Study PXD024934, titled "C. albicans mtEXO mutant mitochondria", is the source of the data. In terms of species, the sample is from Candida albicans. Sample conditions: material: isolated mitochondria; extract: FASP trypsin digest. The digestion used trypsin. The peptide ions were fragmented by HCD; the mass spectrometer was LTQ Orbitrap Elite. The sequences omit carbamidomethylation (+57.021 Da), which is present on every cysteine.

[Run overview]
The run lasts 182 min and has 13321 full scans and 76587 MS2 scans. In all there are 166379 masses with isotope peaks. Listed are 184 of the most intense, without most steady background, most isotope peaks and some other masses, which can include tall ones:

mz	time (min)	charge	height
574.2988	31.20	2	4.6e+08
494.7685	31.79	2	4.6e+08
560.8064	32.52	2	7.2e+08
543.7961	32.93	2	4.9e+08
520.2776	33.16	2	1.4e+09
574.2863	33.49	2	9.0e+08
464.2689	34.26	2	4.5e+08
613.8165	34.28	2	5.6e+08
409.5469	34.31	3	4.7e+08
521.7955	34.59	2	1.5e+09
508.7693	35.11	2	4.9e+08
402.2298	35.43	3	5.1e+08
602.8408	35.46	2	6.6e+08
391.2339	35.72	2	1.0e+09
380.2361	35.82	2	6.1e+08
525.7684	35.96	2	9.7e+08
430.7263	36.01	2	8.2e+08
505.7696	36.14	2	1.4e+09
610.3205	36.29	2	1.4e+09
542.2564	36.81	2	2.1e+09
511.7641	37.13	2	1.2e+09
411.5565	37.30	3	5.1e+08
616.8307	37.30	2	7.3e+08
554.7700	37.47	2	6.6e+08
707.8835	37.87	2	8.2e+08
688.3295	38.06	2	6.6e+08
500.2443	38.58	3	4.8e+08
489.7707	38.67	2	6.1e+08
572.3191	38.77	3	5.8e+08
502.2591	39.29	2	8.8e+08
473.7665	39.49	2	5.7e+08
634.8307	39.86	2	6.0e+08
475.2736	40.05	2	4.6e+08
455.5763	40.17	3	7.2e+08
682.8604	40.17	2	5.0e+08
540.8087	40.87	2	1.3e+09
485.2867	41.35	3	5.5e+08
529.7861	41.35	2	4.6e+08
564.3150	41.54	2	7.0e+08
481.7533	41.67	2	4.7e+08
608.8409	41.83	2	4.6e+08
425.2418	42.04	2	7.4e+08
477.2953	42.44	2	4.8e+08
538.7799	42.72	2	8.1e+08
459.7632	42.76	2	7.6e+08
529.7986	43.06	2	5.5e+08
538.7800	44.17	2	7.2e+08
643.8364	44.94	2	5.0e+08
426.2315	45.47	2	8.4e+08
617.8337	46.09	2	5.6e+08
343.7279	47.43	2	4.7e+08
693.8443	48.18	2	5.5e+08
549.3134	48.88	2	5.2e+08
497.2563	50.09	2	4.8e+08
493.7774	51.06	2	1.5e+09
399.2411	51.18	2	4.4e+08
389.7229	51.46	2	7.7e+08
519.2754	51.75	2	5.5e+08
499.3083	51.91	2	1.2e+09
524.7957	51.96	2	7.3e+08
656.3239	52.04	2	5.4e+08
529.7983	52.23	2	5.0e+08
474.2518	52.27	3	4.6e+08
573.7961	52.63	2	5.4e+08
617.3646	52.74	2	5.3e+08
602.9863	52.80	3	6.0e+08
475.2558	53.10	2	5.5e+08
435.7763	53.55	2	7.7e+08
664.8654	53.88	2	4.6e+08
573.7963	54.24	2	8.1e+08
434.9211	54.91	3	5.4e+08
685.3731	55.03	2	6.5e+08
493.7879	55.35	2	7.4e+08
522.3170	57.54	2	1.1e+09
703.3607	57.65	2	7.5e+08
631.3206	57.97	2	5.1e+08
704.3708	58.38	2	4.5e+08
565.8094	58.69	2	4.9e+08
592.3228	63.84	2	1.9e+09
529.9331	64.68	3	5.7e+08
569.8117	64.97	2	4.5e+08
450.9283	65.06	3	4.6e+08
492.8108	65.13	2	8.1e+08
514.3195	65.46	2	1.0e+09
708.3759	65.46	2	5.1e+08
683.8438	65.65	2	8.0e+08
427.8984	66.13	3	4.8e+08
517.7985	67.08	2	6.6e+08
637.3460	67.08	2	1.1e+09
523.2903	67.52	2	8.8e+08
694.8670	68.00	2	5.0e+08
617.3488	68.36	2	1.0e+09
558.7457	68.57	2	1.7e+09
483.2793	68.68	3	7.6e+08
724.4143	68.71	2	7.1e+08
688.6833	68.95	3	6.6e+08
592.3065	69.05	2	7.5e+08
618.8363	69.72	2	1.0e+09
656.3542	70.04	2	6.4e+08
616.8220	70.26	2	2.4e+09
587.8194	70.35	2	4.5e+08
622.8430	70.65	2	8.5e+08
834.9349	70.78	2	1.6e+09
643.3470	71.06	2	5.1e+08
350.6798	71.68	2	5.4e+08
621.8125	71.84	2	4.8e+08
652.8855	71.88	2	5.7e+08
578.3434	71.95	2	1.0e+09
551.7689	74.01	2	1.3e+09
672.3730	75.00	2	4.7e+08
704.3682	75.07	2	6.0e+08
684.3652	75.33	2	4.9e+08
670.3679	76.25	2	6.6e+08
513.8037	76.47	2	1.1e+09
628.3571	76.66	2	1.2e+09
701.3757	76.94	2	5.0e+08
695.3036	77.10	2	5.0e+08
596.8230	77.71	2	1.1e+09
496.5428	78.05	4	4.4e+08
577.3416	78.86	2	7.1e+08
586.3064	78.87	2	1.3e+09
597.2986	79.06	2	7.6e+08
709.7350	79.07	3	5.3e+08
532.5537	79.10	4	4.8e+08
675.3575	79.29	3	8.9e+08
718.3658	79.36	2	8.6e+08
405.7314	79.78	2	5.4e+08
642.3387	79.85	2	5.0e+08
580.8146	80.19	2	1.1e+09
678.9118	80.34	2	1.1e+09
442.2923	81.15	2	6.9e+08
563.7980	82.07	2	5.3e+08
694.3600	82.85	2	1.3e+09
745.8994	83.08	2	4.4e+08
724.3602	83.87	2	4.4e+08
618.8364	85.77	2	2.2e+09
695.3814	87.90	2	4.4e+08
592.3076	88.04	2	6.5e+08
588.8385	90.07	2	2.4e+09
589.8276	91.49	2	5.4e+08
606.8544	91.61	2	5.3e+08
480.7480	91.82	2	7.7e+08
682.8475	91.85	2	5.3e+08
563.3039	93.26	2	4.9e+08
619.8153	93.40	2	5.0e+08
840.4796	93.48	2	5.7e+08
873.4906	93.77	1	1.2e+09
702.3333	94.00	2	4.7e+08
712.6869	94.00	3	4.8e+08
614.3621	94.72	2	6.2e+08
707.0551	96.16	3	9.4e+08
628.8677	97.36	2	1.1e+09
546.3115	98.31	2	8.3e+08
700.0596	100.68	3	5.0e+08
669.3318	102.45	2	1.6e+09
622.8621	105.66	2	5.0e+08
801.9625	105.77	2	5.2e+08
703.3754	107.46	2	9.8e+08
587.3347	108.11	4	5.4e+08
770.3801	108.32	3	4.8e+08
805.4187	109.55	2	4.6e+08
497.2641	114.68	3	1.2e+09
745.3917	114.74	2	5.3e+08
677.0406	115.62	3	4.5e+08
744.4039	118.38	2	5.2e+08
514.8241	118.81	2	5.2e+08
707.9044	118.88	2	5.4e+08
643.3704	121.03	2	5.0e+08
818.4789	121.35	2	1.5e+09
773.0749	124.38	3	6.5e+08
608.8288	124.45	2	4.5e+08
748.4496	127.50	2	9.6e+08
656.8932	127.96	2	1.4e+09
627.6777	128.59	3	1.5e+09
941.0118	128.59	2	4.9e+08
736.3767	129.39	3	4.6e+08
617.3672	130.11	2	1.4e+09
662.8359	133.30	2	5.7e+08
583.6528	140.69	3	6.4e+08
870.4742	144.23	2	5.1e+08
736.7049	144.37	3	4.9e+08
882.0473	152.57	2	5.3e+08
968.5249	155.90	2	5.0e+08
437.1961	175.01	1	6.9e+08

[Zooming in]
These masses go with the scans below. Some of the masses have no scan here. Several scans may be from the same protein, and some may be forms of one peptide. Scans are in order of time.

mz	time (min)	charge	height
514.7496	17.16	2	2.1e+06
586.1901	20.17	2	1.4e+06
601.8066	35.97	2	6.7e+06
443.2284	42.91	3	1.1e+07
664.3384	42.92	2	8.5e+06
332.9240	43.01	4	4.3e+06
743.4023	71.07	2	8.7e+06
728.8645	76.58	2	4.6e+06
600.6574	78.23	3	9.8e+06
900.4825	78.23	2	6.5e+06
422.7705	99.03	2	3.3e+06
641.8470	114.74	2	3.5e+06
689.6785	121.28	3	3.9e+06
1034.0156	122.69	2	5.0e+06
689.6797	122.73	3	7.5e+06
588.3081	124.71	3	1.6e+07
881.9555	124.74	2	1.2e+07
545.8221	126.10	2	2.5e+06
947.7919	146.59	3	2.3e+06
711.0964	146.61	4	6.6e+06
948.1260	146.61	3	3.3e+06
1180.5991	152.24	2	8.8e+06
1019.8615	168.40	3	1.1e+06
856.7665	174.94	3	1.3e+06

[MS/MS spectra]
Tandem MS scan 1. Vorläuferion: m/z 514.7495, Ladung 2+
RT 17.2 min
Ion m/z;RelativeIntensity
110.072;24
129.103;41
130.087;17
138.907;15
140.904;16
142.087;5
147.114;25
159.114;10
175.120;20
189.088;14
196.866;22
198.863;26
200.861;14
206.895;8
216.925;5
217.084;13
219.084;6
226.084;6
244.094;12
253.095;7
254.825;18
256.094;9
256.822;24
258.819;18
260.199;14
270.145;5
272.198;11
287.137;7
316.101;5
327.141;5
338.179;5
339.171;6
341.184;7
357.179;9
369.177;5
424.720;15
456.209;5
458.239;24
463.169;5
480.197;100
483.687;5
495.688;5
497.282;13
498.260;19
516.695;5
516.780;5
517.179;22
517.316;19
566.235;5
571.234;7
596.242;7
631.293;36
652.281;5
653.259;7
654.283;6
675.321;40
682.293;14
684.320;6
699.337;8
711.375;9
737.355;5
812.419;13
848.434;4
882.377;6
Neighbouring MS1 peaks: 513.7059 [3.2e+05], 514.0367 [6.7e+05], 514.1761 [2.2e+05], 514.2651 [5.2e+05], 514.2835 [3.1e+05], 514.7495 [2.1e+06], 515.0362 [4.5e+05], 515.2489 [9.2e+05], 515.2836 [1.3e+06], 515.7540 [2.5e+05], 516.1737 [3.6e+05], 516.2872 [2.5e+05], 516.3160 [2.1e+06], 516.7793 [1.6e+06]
Fragment assignments: none
Matches: no reliable match

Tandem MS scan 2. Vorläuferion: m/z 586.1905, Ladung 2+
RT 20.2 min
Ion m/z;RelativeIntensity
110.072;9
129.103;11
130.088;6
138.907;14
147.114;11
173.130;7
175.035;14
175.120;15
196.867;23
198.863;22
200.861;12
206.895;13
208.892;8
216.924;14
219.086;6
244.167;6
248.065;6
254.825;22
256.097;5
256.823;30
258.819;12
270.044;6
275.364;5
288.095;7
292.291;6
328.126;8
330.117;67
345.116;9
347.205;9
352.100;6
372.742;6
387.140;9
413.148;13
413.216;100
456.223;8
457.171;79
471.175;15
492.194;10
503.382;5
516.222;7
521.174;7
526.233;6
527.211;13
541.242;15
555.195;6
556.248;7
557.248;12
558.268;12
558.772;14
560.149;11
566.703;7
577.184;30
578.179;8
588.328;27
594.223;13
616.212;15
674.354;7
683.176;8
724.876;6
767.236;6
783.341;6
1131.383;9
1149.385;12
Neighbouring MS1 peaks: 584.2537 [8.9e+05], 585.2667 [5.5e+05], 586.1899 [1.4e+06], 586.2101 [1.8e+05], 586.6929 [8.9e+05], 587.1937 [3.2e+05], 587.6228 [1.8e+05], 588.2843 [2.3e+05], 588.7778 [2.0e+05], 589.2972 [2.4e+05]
Fragment assignments: none
Matches: none found

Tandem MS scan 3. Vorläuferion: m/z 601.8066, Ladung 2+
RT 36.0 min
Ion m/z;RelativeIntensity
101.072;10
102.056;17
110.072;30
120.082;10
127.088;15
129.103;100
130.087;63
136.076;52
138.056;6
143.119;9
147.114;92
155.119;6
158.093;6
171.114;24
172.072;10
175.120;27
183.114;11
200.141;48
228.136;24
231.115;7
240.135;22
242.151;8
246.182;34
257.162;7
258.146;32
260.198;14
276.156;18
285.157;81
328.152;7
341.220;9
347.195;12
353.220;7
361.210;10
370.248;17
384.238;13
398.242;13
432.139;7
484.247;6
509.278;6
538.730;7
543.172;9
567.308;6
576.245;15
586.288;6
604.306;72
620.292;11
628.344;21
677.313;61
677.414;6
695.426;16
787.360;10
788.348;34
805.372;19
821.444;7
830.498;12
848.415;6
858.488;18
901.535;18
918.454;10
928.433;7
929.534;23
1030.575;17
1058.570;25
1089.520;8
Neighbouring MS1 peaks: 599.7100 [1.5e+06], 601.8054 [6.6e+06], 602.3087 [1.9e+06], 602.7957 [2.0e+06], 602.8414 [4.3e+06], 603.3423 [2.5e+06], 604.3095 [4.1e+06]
Fragment assignments: Q immonium 101.072, y1-H2O 129.103, y1-NH3 130.087, a2 143.119, y1 147.114, b2 171.114, y2 246.182, a3 257.162, b3 285.157, y3 361.210, a4 370.248, b4 398.242, b5-NH3 509.278, y6 620.292, y7 677.313, y8-H2O 787.360, y8-NH3 788.348, y8 805.372, y9 918.454, y11 1089.520
Matches:
  LGNLQGGSDDVK (99%)
From: cAMP-dependent protein kinase (TPK1, Q5AP71)

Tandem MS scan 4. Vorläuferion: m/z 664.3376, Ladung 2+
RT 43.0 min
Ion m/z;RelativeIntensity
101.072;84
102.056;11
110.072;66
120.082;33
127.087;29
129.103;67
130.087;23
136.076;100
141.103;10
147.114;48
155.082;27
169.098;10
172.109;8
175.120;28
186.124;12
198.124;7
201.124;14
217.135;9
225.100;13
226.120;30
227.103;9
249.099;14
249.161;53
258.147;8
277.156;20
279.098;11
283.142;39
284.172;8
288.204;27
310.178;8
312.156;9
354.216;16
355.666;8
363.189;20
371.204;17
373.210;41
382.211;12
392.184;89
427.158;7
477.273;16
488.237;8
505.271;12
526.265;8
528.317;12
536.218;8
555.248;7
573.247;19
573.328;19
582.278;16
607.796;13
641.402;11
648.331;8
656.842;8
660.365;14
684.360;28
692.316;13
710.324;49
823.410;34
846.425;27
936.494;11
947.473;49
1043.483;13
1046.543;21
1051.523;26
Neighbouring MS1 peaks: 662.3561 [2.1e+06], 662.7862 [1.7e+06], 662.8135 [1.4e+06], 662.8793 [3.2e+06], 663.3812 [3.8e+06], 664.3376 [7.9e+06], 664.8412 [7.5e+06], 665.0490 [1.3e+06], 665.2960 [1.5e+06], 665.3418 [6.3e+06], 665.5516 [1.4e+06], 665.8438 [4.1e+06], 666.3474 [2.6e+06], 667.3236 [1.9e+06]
Fragment assignments: H immonium 110.072, y1-H2O 129.103, y1-NH3 130.087, Y immonium 136.076, y1 147.114, internal-HS 225.100, a2 249.161, b2 277.156, internal-YD 279.098, y2 284.172, y6++ 355.666, y3 371.204, b3 392.184, internal-HSDS 427.158, a4 477.273, b4 505.271, y9++ 526.265, b10-H2O++ 582.278, y10++ 607.796, y6-H2O 692.316, y6 710.324, y7 823.410, y8 936.494, y9 1051.523
Matches:
  LYDIIHSDSHK (99%)
From: Cyclin-dependent kinase 1 (CDC28, P43063)
Another precursor seems to contribute: GPQVTGESPITDK, 2+, precursor 664.84. Ions: b2 155.082, b3 283.142, y3 363.189, b4 382.211, y5 573.328, y8 846.425, y9 947.473, y10 1046.543

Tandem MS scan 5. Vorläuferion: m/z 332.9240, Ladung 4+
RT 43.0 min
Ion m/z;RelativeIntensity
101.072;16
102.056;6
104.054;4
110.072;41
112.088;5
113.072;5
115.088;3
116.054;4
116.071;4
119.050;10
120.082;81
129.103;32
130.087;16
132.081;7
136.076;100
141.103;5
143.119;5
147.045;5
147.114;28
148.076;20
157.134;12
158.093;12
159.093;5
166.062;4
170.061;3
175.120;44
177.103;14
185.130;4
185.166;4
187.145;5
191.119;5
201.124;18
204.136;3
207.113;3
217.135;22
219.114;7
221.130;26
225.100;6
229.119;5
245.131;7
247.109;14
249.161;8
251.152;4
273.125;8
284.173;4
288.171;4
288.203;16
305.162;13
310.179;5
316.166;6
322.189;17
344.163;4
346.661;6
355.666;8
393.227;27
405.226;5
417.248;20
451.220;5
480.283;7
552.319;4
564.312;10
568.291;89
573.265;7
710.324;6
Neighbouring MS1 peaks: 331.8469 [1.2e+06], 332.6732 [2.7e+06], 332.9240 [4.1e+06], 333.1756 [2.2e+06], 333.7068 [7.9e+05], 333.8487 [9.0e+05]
Fragment assignments: H immonium 110.072, y1-H2O 129.103, y1-NH3 130.087, Y immonium 136.076, y1 147.114, y3-H2O++ 177.103, a2 249.161, y2 284.173, y6-H2O++ 346.661, y6++ 355.666, y5 573.265, y6 710.324
Matches:
  LYDIIHSDSHK at M+1 (55%)
  other (45%)
From: Cyclin-dependent kinase 1 (CDC28, P43063), if the peptide is right

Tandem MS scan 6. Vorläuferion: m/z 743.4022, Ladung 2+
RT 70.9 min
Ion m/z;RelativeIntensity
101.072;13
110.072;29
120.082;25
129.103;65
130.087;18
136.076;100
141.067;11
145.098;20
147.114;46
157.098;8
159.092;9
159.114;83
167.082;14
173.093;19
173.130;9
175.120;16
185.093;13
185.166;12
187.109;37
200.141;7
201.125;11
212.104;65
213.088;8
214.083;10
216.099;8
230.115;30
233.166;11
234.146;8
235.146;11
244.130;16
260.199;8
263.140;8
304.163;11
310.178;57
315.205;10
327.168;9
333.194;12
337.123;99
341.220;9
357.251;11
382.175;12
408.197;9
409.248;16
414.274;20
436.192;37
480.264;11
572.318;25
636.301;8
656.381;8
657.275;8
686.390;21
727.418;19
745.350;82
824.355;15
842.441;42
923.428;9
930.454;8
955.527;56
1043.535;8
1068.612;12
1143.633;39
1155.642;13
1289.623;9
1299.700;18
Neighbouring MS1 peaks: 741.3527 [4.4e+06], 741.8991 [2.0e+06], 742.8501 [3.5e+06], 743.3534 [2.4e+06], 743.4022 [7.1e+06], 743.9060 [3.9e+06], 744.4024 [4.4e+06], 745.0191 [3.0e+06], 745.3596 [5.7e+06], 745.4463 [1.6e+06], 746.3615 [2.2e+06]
Fragment assignments: Q immonium 101.072, y1-H2O 129.103, y1-NH3 130.087, y1 147.114, a2 159.114, b2 187.109, b3 244.130, y2 260.199, y3 357.251, y4 414.274, y6 656.381, y7 727.418, y8 842.441, y9 955.527, y10 1068.612, y11 1155.642, y13 1299.700
Matches:
  SVGSSIIDANQGPIK (99%)
From: Ato2p (ATO2, A0A1D8PJ42)

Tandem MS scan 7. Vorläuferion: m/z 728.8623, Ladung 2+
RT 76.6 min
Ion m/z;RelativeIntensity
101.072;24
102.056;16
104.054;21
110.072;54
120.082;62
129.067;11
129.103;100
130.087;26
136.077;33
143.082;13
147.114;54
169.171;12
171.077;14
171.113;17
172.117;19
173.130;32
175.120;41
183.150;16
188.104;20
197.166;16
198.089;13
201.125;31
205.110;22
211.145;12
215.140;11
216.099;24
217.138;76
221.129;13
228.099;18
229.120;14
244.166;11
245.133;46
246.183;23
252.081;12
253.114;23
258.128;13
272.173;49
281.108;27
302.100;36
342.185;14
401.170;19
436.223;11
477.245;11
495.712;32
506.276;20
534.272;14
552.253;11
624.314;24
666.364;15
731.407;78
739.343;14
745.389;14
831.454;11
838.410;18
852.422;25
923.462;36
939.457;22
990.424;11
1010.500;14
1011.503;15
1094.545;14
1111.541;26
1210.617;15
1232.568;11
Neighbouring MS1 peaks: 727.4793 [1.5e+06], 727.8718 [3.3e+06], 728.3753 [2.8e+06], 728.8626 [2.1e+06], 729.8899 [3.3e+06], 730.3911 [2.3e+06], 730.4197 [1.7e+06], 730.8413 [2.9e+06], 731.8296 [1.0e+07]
Fragment assignments: Q immonium 101.072, E immonium 102.056, F immonium 120.082, y1-H2O 129.103, y1-NH3 130.087, y1 147.114, a2 188.104, b2-H2O 198.089, b2 216.099, y6 745.389, b8 939.457, y9 1094.545
Matches:
  NTFTTFVQQNEK (90%)
From: Arf family guanine nucleotide exchange factor (CAALFM_C703480WA, A0A1D8PRB9)

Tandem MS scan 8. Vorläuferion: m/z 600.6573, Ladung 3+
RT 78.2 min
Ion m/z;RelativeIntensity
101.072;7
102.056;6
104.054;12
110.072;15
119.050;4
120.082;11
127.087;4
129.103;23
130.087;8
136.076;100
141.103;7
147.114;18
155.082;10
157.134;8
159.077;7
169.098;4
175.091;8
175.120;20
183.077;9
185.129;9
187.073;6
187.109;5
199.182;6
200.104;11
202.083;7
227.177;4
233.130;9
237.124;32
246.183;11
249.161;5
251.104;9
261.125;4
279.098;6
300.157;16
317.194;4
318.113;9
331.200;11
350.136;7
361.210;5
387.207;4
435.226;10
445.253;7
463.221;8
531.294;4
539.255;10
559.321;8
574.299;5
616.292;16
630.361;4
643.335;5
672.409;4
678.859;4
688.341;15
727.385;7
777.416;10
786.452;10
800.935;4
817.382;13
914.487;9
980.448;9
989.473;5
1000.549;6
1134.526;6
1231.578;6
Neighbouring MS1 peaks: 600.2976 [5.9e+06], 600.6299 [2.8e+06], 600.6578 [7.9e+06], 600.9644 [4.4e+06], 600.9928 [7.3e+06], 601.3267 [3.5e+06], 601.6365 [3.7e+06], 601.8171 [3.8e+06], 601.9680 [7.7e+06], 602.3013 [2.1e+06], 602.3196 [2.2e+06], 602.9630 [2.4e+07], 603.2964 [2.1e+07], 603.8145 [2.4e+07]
Fragment assignments: Q immonium 101.072, y1-H2O 129.103, y1-NH3 130.087, y1 147.114, b2-NH3 183.077, b2 200.104, y2 246.183, y3 361.210, y14++ 800.935
Matches:
  AQSNLDKLNNDLIDVK (90%)
From: Protein transport protein SEC22 (SEC22, A0A1D8PSL3)

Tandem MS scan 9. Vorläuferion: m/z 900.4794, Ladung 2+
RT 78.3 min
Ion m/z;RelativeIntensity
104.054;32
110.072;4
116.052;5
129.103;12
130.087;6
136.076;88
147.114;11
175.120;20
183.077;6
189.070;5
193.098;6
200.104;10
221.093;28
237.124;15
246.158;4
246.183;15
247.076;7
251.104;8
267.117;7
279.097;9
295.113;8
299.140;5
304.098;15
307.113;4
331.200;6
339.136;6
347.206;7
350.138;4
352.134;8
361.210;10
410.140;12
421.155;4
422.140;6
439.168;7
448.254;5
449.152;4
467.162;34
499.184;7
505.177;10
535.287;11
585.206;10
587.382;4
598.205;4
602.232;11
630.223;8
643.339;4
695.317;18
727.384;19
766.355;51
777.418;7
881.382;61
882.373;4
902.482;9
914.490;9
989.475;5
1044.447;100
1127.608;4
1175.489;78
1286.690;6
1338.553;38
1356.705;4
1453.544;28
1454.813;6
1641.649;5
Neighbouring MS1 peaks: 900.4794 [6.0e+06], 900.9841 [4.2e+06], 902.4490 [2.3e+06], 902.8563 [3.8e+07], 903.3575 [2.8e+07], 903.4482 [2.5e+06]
Same neutral mass as scan 8, in a different charge state and at about the same time. The peaks in common include scan 8's b2, y1, y2 and y3.
Fragment assignments: y1-H2O 129.103, y1-NH3 130.087, y1 147.114, b2-NH3 183.077, b2 200.104, y2 246.183, y3 361.210, y5 587.382
Matches:
  AQSNLDKLNNDLIDVK (90%)
From: Protein transport protein SEC22 (SEC22, A0A1D8PSL3)

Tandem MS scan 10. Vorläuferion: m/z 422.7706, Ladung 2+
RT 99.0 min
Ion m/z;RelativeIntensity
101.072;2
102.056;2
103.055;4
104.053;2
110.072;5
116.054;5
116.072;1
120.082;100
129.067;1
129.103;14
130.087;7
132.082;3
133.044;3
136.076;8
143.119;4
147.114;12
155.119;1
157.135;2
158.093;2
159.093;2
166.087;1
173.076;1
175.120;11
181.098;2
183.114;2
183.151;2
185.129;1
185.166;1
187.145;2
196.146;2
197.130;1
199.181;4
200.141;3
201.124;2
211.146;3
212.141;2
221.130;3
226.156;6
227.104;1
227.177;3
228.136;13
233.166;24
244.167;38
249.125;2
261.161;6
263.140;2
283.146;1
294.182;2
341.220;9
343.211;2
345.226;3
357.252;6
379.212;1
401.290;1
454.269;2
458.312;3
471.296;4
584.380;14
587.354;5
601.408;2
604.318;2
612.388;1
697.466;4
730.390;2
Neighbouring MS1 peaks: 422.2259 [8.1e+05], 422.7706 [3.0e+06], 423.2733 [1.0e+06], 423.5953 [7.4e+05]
Fragment assignments: F immonium 120.082, y1-H2O 129.103, y1-NH3 130.087, y1 147.114, internal-LP-CO 183.151, internal-LI-CO 199.181, internal-IN-CO 200.141, internal-LP 211.146, y2-H2O 226.156, internal-LI 227.177, internal-IN 228.136, a2 233.166, y2 244.167, b2 261.161, internal-LIN 341.220, y3 357.252, y4-NH3 454.269, y4 471.296, y5 584.380, y6 697.466
Matches:
  FLINLPK (99%)
From: Arf family guanine nucleotide exchange factor (CAALFM_C703480WA, A0A1D8PRB9)

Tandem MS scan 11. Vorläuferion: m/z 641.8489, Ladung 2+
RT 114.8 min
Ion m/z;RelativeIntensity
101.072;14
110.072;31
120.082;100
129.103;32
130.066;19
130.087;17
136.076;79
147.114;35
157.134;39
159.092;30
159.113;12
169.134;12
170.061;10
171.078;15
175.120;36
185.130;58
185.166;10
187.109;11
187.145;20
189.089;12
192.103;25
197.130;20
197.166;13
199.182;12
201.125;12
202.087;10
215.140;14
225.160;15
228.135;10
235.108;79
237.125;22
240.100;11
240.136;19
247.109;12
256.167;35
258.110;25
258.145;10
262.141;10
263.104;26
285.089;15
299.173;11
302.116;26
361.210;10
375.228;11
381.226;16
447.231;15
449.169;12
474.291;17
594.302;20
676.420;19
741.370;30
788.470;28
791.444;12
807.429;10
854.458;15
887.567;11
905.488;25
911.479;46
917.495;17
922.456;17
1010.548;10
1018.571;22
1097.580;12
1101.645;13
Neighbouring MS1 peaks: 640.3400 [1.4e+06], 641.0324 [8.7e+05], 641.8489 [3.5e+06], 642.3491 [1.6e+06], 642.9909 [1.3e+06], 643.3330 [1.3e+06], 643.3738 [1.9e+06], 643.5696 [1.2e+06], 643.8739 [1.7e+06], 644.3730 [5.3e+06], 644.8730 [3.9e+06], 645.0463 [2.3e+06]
Fragment assignments: Q immonium 101.072, F immonium 120.082, Y immonium 136.076, y1 175.120, a2 237.125, b2-H2O 247.109, y5 676.420, y6 791.444, y7 905.488, y8 1018.571
Matches:
  YTLNDFQILR (99%)
From: cAMP-dependent protein kinase (TPK1, Q5AP71)

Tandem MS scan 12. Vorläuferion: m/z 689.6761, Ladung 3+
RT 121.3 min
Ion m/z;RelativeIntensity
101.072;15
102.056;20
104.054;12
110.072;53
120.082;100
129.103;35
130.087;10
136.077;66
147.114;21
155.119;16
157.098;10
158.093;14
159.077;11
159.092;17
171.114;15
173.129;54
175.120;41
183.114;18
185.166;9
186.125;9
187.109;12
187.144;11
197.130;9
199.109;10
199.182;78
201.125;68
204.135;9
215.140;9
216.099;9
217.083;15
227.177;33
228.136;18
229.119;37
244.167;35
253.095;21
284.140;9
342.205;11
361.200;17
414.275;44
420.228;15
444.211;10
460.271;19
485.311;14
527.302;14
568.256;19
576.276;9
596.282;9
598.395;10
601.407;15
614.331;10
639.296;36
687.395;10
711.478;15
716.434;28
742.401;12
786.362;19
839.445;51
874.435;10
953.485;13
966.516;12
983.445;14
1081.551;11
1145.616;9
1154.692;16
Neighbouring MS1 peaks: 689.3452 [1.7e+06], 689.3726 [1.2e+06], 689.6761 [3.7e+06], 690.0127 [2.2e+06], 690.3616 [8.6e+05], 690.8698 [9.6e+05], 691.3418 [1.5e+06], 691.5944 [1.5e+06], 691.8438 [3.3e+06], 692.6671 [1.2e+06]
Fragment assignments: M immonium 104.054, H immonium 110.072, F immonium 120.082, y1-H2O 129.103, y1-NH3 130.087, y1 147.114, W immonium 159.092, internal-GGT 216.099, y2 244.167, b2 253.095, y8++ 420.228, y4 527.302, b5 568.256, internal-PGASPW 596.282, y5 614.331, b6 639.296, y7 742.401, b7 786.362, y8 839.445, y9 953.485, b10-H2O 983.445
Matches:
  HDLMAAFGGTLNPGASPWPK (99%)
From: Ato2p (ATO2, A0A1D8PJ42)

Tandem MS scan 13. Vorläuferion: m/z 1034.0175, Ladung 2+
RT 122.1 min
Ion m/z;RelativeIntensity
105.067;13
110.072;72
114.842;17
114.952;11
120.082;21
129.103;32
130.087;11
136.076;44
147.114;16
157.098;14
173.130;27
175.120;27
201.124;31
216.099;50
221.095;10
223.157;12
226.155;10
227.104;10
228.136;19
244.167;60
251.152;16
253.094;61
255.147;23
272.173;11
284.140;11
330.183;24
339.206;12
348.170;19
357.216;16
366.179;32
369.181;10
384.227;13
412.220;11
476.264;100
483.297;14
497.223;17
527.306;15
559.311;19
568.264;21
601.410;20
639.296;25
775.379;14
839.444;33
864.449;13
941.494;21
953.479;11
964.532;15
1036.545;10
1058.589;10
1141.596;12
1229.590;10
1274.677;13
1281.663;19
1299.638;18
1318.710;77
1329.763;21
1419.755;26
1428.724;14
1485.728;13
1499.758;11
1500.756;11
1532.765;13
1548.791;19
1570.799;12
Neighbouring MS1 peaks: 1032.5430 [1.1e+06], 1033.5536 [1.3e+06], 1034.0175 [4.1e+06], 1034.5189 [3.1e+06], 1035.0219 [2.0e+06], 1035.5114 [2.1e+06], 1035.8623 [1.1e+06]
The same neutral mass as scan 12, in a different charge state. The peaks in common include scan 12's b2, b5, b6, y1, y2, y4, y8 and y9.
Fragment assignments: H immonium 110.072, F immonium 120.082, y1-H2O 129.103, y1-NH3 130.087, y1 147.114, internal-GGT 216.099, y2-H2O 226.155, y2 244.167, b2 253.094, b3-H2O 348.170, b3 366.179, b4 497.223, y4 527.306, b5 568.264, b6 639.296, y8 839.444, y9 953.479, y13 1281.663, y14 1428.724, y15 1499.758, y15 isotope 1500.756, y16 1570.799
Matches:
  HDLMAAFGGTLNPGASPWPK (99%)
From: Ato2p (ATO2, A0A1D8PJ42)

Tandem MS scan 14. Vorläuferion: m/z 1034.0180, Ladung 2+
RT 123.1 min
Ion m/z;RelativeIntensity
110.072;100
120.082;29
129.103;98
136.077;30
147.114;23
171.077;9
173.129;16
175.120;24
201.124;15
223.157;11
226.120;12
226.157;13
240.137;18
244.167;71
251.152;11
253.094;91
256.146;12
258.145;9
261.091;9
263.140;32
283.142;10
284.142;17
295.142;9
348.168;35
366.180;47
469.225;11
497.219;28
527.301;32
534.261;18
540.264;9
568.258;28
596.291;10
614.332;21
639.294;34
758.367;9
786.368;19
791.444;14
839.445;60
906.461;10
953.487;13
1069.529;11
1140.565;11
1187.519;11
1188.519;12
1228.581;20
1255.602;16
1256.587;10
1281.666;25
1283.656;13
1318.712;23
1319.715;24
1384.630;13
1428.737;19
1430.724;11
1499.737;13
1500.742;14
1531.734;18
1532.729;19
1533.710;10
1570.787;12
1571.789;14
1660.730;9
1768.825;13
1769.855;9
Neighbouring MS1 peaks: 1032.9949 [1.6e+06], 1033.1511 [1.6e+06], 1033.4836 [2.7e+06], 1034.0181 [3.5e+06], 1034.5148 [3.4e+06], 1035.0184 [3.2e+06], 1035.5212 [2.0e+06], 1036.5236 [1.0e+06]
The same precursor as scan 13. Recurring here: that scan's b6, y1, y2, y4, y8, y9, y13 and y14.
Fragment assignments: H immonium 110.072, F immonium 120.082, y1-H2O 129.103, y1 147.114, internal-PGA 226.120, y2-H2O 226.157, y2 244.167, b2 253.094, internal-PW-CO 256.146, internal-PW 284.142, b3-H2O 348.168, b3 366.180, a4 469.225, b4 497.219, y4 527.301, a5 540.264, b5 568.258, y5 614.332, b6 639.294, a7 758.367, b7 786.368, y8 839.445, y9 953.487, b12 1228.581, y13 1281.666, y14 1428.737
Matches:
  HDLMAAFGGTLNPGASPWPK (99%)
From: Ato2p (ATO2, A0A1D8PJ42)

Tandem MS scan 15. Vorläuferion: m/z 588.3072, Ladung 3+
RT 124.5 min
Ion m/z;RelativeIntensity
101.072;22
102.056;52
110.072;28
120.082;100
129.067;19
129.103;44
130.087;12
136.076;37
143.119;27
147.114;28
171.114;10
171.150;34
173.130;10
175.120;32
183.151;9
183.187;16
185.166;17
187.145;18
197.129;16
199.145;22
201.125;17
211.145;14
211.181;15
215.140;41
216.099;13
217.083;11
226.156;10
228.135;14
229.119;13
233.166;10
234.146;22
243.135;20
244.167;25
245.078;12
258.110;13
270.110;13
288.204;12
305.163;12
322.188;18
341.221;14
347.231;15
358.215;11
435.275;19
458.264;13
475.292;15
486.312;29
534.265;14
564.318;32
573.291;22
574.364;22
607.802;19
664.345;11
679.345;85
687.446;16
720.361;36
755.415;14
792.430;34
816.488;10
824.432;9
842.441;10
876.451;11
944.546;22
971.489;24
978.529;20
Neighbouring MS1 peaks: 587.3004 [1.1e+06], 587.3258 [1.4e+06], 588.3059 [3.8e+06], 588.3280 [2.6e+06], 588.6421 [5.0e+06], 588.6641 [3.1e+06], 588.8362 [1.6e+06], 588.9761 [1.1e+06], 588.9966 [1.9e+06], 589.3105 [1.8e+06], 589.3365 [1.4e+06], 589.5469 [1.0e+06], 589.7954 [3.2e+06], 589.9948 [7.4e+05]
Fragment assignments: E immonium 102.056, F immonium 120.082, y1 175.120, b2 226.156, internal-PGD 270.110, y2-NH3 305.163, y2 322.188, internal-PLF 358.215, y3 435.275, b4 486.312, y4 564.318, y5 679.345, b7 755.415, y6 792.430, b8-H2O 824.432, b8 842.441, b9 971.489
Matches:
  KPLFPGDSEIDEIFR (99%)
From: Cyclin-dependent kinase 1 (CDC28, P43063)
Another precursor seems to contribute: KESLDFVGAELVQLSK, 3+, precursor 588.33. Ions: y1 147.114, y2 234.146, y3 347.231, b4 458.264, y4 475.292, b5 573.291, y6 687.446, b6 720.361, y7 816.488, b8 876.451, y9 944.546

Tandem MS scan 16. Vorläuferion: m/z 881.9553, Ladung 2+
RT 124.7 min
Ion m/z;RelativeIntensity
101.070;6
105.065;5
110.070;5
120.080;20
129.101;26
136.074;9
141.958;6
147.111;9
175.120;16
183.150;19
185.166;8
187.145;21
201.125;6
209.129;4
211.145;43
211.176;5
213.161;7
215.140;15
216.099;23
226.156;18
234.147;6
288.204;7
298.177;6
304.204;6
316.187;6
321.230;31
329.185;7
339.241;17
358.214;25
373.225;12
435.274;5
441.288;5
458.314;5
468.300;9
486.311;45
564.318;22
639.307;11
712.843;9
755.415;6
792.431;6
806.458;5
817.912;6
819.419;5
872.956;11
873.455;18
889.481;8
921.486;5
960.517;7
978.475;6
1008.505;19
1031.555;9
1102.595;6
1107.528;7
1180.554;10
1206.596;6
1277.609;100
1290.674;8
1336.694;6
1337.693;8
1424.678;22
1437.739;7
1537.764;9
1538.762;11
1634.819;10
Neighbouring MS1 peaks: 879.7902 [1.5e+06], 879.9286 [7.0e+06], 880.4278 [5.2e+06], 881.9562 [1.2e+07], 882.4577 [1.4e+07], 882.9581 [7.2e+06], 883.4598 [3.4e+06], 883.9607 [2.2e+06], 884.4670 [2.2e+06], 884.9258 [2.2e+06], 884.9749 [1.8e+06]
The same neutral mass as scan 15, in a different charge state and at about the same time. Recurring here: scan 15's b2, b4, b7, y1, y3, y4 and y6.
Fragment assignments: F immonium 120.080, y1 175.120, internal-PL-CO 183.150, b2-NH3 209.129, internal-PL 211.145, b2 226.156, b3-H2O 321.230, b3 339.241, internal-PLF 358.214, y3 435.274, a4 458.314, b4-H2O 468.300, b4 486.311, y4 564.318, y11++ 639.307, y12++ 712.843, b7 755.415, y6 792.431, y14++ 817.912, parent-H2O++ 872.956, parent-H2O++ isotope 873.455, y8 1008.505, y10 1180.554, y11 1277.609, y12 1424.678, y13 1537.764, y13 isotope 1538.762, y14 1634.819
Matches:
  KPLFPGDSEIDEIFR (99%)
From: Cyclin-dependent kinase 1 (CDC28, P43063)

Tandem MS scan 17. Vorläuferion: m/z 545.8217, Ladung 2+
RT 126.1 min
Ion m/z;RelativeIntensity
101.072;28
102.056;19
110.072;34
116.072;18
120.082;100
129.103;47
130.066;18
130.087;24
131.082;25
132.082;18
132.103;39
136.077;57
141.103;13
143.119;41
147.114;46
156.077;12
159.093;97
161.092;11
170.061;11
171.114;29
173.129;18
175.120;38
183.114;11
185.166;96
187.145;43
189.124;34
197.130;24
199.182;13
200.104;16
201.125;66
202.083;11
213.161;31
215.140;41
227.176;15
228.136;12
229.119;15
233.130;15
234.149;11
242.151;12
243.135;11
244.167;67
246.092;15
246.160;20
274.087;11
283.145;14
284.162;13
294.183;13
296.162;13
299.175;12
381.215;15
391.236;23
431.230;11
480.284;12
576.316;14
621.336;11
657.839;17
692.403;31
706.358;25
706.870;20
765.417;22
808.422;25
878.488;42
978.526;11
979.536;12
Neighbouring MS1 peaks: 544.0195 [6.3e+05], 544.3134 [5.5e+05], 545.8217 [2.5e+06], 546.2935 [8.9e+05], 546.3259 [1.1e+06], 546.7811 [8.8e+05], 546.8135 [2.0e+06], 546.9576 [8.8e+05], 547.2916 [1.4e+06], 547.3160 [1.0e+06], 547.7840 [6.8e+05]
Fragment assignments: F immonium 120.082, y1-H2O 129.103, y1-NH3 130.087, y1 147.114, W immonium 159.093, a2 185.166, b2 213.161, y2 244.167, y5-H2O++ 294.183, y3 391.236, y7-NH3++ 431.230, y6 692.403, y7 878.488
Matches:
  VLWSLTFPK (99%)
From: Arf family guanine nucleotide exchange factor (CAALFM_C703480WA, A0A1D8PRB9)

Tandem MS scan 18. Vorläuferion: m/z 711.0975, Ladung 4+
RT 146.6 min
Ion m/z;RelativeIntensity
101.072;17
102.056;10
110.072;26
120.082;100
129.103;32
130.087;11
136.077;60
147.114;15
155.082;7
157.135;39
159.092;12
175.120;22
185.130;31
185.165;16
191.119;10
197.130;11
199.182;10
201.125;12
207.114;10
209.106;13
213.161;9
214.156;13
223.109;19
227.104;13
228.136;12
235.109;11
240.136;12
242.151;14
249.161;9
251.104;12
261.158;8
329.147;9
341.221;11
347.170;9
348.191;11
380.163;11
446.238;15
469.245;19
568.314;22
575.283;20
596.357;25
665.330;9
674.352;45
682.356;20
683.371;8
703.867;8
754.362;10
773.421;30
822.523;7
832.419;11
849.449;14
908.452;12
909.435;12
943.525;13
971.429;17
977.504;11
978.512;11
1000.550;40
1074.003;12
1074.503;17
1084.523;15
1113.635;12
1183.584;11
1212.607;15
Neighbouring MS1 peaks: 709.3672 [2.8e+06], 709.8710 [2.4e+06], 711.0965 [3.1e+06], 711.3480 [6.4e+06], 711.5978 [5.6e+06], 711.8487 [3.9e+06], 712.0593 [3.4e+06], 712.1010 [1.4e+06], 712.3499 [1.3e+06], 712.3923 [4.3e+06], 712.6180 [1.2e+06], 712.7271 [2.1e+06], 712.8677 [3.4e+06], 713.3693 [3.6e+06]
Fragment assignments: E immonium 102.056, H immonium 110.072, F immonium 120.082, y1-H2O 129.103, y1-NH3 130.087, Y immonium 136.077, y1 147.114, a2 157.135, b2 185.130, y2 261.158, y3 348.191, y8 832.419, y19++ 1074.003, y19++ isotope 1074.503
Matches:
  LAFSYLSEISHEFFNSHGNEALSNK (90%)
From: Protein transport protein SEC22 (SEC22, A0A1D8PSL3)

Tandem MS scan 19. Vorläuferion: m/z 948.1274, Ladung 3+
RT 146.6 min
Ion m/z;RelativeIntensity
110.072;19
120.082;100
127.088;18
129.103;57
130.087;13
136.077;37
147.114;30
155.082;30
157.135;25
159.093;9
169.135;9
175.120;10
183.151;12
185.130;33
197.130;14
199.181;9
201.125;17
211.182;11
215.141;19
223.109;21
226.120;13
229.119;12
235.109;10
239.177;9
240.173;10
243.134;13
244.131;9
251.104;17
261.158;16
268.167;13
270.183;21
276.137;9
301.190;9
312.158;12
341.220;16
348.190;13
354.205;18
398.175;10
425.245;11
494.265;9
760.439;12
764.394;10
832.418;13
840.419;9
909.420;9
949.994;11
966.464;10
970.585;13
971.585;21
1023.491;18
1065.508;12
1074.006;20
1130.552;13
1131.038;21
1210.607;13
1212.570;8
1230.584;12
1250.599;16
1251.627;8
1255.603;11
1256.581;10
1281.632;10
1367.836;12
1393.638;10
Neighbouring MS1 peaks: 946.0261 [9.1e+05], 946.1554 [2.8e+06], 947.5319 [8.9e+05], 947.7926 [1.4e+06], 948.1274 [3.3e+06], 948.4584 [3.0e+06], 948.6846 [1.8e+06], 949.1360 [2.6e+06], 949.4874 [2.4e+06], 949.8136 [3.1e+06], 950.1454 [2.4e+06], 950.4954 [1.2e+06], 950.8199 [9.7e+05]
Fragment assignments: H immonium 110.072, F immonium 120.082, y1-H2O 129.103, y1-NH3 130.087, Y immonium 136.077, y1 147.114, a2 157.135, b2 185.130, y2-NH3 244.131, y2 261.158, y3 348.190, internal-FSY 398.175, b7-H2O 764.394, y8 832.418, y16++ 909.420, y19-NH3++ 1065.508, y19++ 1074.006, y20++ 1130.552, y22++ 1255.603
Matches:
  LAFSYLSEISHEFFNSHGNEALSNK at M+1 (90%)
From: Protein transport protein SEC22 (SEC22, A0A1D8PSL3)

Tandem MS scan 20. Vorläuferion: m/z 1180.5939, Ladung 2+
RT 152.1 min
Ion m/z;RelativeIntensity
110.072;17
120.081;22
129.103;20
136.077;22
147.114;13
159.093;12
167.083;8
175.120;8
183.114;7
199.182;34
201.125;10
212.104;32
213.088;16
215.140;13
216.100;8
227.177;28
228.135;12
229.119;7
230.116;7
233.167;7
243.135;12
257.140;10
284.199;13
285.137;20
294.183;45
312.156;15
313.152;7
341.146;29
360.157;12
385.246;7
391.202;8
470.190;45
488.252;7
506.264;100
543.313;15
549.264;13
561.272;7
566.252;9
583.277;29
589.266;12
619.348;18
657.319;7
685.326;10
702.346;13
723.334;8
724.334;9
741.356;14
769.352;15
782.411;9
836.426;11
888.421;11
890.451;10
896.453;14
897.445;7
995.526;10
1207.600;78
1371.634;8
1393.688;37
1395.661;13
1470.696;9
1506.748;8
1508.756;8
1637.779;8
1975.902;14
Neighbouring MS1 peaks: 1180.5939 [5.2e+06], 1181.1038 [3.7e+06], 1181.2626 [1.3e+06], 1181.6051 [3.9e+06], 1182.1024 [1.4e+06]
Fragment assignments: F immonium 120.081, y1-H2O 129.103, Y immonium 136.077, y1 147.114, W immonium 159.093, a2 199.182, internal-PN 212.104, internal-PD 213.088, internal-EI-CO 215.140, b2 227.177, internal-EI 243.135, b3 284.199, y2 294.183, internal-PDV 312.156, internal-TPN 313.152, internal-PNE 341.146, internal-PDF 360.157, b4 385.246, y3-H2O 391.202, internal-PNEE 470.190, y4-H2O 488.252, y4 506.264, internal-PNEEI 583.277, internal-PDVNY 589.266, y5 619.348, internal-PDVNYL 702.346, internal-PNEEIW 769.352, y6 782.411, b8-H2O 836.426, y7 896.453, y8 995.526, y10 1207.600, y11 1393.688
Matches:
  ILGTPNEEIWPDVNYLPDFK (90%)
From: Cyclin-dependent kinase 1 (CDC28, P43063)

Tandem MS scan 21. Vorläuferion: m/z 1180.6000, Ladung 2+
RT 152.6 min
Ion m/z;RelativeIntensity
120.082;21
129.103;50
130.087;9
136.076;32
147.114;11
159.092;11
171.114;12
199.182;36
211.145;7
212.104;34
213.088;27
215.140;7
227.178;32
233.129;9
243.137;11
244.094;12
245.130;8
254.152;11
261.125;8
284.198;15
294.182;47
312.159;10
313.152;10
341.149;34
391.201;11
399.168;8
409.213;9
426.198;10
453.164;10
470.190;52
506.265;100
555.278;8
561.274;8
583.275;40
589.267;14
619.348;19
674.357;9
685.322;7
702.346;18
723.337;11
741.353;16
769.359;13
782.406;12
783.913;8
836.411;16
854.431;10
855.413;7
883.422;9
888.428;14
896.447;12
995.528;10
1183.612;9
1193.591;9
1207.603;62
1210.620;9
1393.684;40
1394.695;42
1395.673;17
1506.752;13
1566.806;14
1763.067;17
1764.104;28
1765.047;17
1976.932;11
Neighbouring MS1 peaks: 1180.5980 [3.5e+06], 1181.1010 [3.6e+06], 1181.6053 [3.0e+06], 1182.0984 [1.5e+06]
The same precursor as scan 20. Recurring here: scan 20's y2, y4, y5, y6, y7, y8, y10 and y11.
Fragment assignments: F immonium 120.082, y1-H2O 129.103, y1-NH3 130.087, Y immonium 136.076, y1 147.114, W immonium 159.092, internal-LG 171.114, a2 199.182, internal-LP 211.145, internal-PN 212.104, internal-PD 213.088, internal-EI-CO 215.140, b2 227.178, internal-EI 243.137, internal-NE 244.094, b3 284.198, y2 294.182, internal-PDV 312.159, internal-TPN 313.152, internal-PNE 341.149, y3-H2O 391.201, internal-WPD 399.168, y3 409.213, internal-PDVN 426.198, internal-PNEE 470.190, y4 506.265, internal-PNEEI 583.275, internal-PDVNY 589.267, y5 619.348, internal-PDVNYL 702.346, internal-PNEEIW 769.359, y6 782.406, b8-H2O 836.411, b8 854.431, y7 896.447, y8 995.528, y10 1207.603, y11 1393.684, y11 isotope 1394.695, y12 1506.752
Matches:
  ILGTPNEEIWPDVNYLPDFK (99%)
From: Cyclin-dependent kinase 1 (CDC28, P43063)

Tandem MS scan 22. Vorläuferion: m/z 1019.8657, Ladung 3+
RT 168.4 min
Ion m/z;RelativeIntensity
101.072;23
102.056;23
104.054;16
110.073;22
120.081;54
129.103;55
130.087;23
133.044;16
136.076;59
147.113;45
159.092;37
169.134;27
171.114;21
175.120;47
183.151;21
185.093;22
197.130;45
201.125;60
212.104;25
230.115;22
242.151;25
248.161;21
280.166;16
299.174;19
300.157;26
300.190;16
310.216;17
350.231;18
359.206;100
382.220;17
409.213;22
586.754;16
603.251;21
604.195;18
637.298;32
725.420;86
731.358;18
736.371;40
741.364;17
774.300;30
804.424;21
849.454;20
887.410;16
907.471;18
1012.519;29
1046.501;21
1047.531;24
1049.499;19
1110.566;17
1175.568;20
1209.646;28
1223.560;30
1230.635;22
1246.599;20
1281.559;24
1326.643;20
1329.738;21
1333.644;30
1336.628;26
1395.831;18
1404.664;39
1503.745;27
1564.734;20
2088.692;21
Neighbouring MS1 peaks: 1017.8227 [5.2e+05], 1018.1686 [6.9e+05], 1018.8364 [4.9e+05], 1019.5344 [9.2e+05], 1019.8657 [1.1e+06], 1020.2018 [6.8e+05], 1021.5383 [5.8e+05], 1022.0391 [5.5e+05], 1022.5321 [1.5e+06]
Fragment assignments: Q immonium 101.072, E immonium 102.056, M immonium 104.054, Y immonium 136.076, y1 175.120, internal-EAV 300.157, y3 359.206, y5 637.298, b7 725.420, y6 736.371, b16++ 804.424, y7 849.454
Matches:
  KPLSEAVPSLDANGIDLLDQMLVYDPSR at M+1 (90%)
From: Cyclin-dependent kinase 1 (CDC28, P43063)

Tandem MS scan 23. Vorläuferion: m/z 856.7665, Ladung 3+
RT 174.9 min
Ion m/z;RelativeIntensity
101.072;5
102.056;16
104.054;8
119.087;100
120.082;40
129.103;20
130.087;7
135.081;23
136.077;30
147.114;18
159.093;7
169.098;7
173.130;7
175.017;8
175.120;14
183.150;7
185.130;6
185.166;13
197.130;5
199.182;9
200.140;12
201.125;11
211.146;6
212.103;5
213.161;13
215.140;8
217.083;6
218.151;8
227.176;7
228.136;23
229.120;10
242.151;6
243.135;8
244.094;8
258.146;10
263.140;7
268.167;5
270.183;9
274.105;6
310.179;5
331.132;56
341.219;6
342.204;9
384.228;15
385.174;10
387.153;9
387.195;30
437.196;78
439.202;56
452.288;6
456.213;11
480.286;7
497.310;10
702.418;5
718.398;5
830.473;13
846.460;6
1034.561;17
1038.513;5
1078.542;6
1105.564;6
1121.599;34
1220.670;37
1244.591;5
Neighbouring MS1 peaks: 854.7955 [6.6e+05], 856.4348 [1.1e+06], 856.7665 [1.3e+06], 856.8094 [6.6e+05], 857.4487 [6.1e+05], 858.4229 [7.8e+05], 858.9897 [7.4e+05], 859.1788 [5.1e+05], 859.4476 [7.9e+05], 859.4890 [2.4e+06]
Fragment assignments: none
Matches: not identified

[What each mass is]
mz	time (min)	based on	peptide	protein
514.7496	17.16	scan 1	no label	-
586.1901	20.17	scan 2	no label	-
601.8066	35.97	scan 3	LGNLQGGSDDVK	TPK1
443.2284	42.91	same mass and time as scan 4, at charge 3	LYDIIHSDSHK	CDC28
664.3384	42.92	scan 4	LYDIIHSDSHK	CDC28
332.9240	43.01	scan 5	LYDIIHSDSHK at M+1 (uncertain)	CDC28, if the peptide is right
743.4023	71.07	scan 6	SVGSSIIDANQGPIK	ATO2
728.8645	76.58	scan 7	NTFTTFVQQNEK	Arf family guanine nucleotide exchange factor (A0A1D8PRB9)
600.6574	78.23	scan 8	AQSNLDKLNNDLIDVK	SEC22
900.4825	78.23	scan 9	AQSNLDKLNNDLIDVK	SEC22
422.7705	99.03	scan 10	FLINLPK	Arf family guanine nucleotide exchange factor (A0A1D8PRB9)
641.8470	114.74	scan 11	YTLNDFQILR	TPK1
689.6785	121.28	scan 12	HDLMAAFGGTLNPGASPWPK	ATO2
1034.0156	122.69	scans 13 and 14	HDLMAAFGGTLNPGASPWPK	ATO2
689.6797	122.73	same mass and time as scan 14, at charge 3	HDLMAAFGGTLNPGASPWPK	ATO2
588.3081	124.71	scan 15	KPLFPGDSEIDEIFR	CDC28
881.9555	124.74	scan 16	KPLFPGDSEIDEIFR	CDC28
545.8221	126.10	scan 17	VLWSLTFPK	Arf family guanine nucleotide exchange factor (A0A1D8PRB9)
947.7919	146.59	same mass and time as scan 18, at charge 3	LAFSYLSEISHEFFNSHGNEALSNK	SEC22
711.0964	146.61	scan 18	LAFSYLSEISHEFFNSHGNEALSNK	SEC22
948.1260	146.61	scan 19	LAFSYLSEISHEFFNSHGNEALSNK at M+1	SEC22
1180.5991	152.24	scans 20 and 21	ILGTPNEEIWPDVNYLPDFK	CDC28
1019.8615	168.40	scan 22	KPLSEAVPSLDANGIDLLDQMLVYDPSR at M+1	CDC28
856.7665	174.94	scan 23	no label	-

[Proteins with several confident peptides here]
- Scans 3 and 11: 2 peptides of cAMP-dependent protein kinase (TPK1, Q5AP71). These scans cover residues 88-97 and 331-342 of its 405 residues.
- Scans 4, 15, 16, 20, 21 and 22: 4 peptides of Cyclin-dependent kinase 1 (CDC28, P43063). These scans cover residues 70-80, 206-220, 224-243 and 252-279 of its 317 residues. Scan 5 may belong here too.
- Scans 6, 12, 13 and 14: 2 peptides of Ato2p (ATO2, A0A1D8PJ42). These scans cover residues 9-23 and 45-64 of its 265 residues.
- Scans 7, 10 and 17: 3 peptides of Arf family guanine nucleotide exchange factor (CAALFM_C703480WA, A0A1D8PRB9). These scans cover residues 233-244, 663-671 and 795-801 of its 1045 residues.
- Scans 8, 9, 18 and 19: 2 peptides of Protein transport protein SEC22 (SEC22, A0A1D8PSL3). These scans cover residues 81-105 and 130-145 of its 216 residues.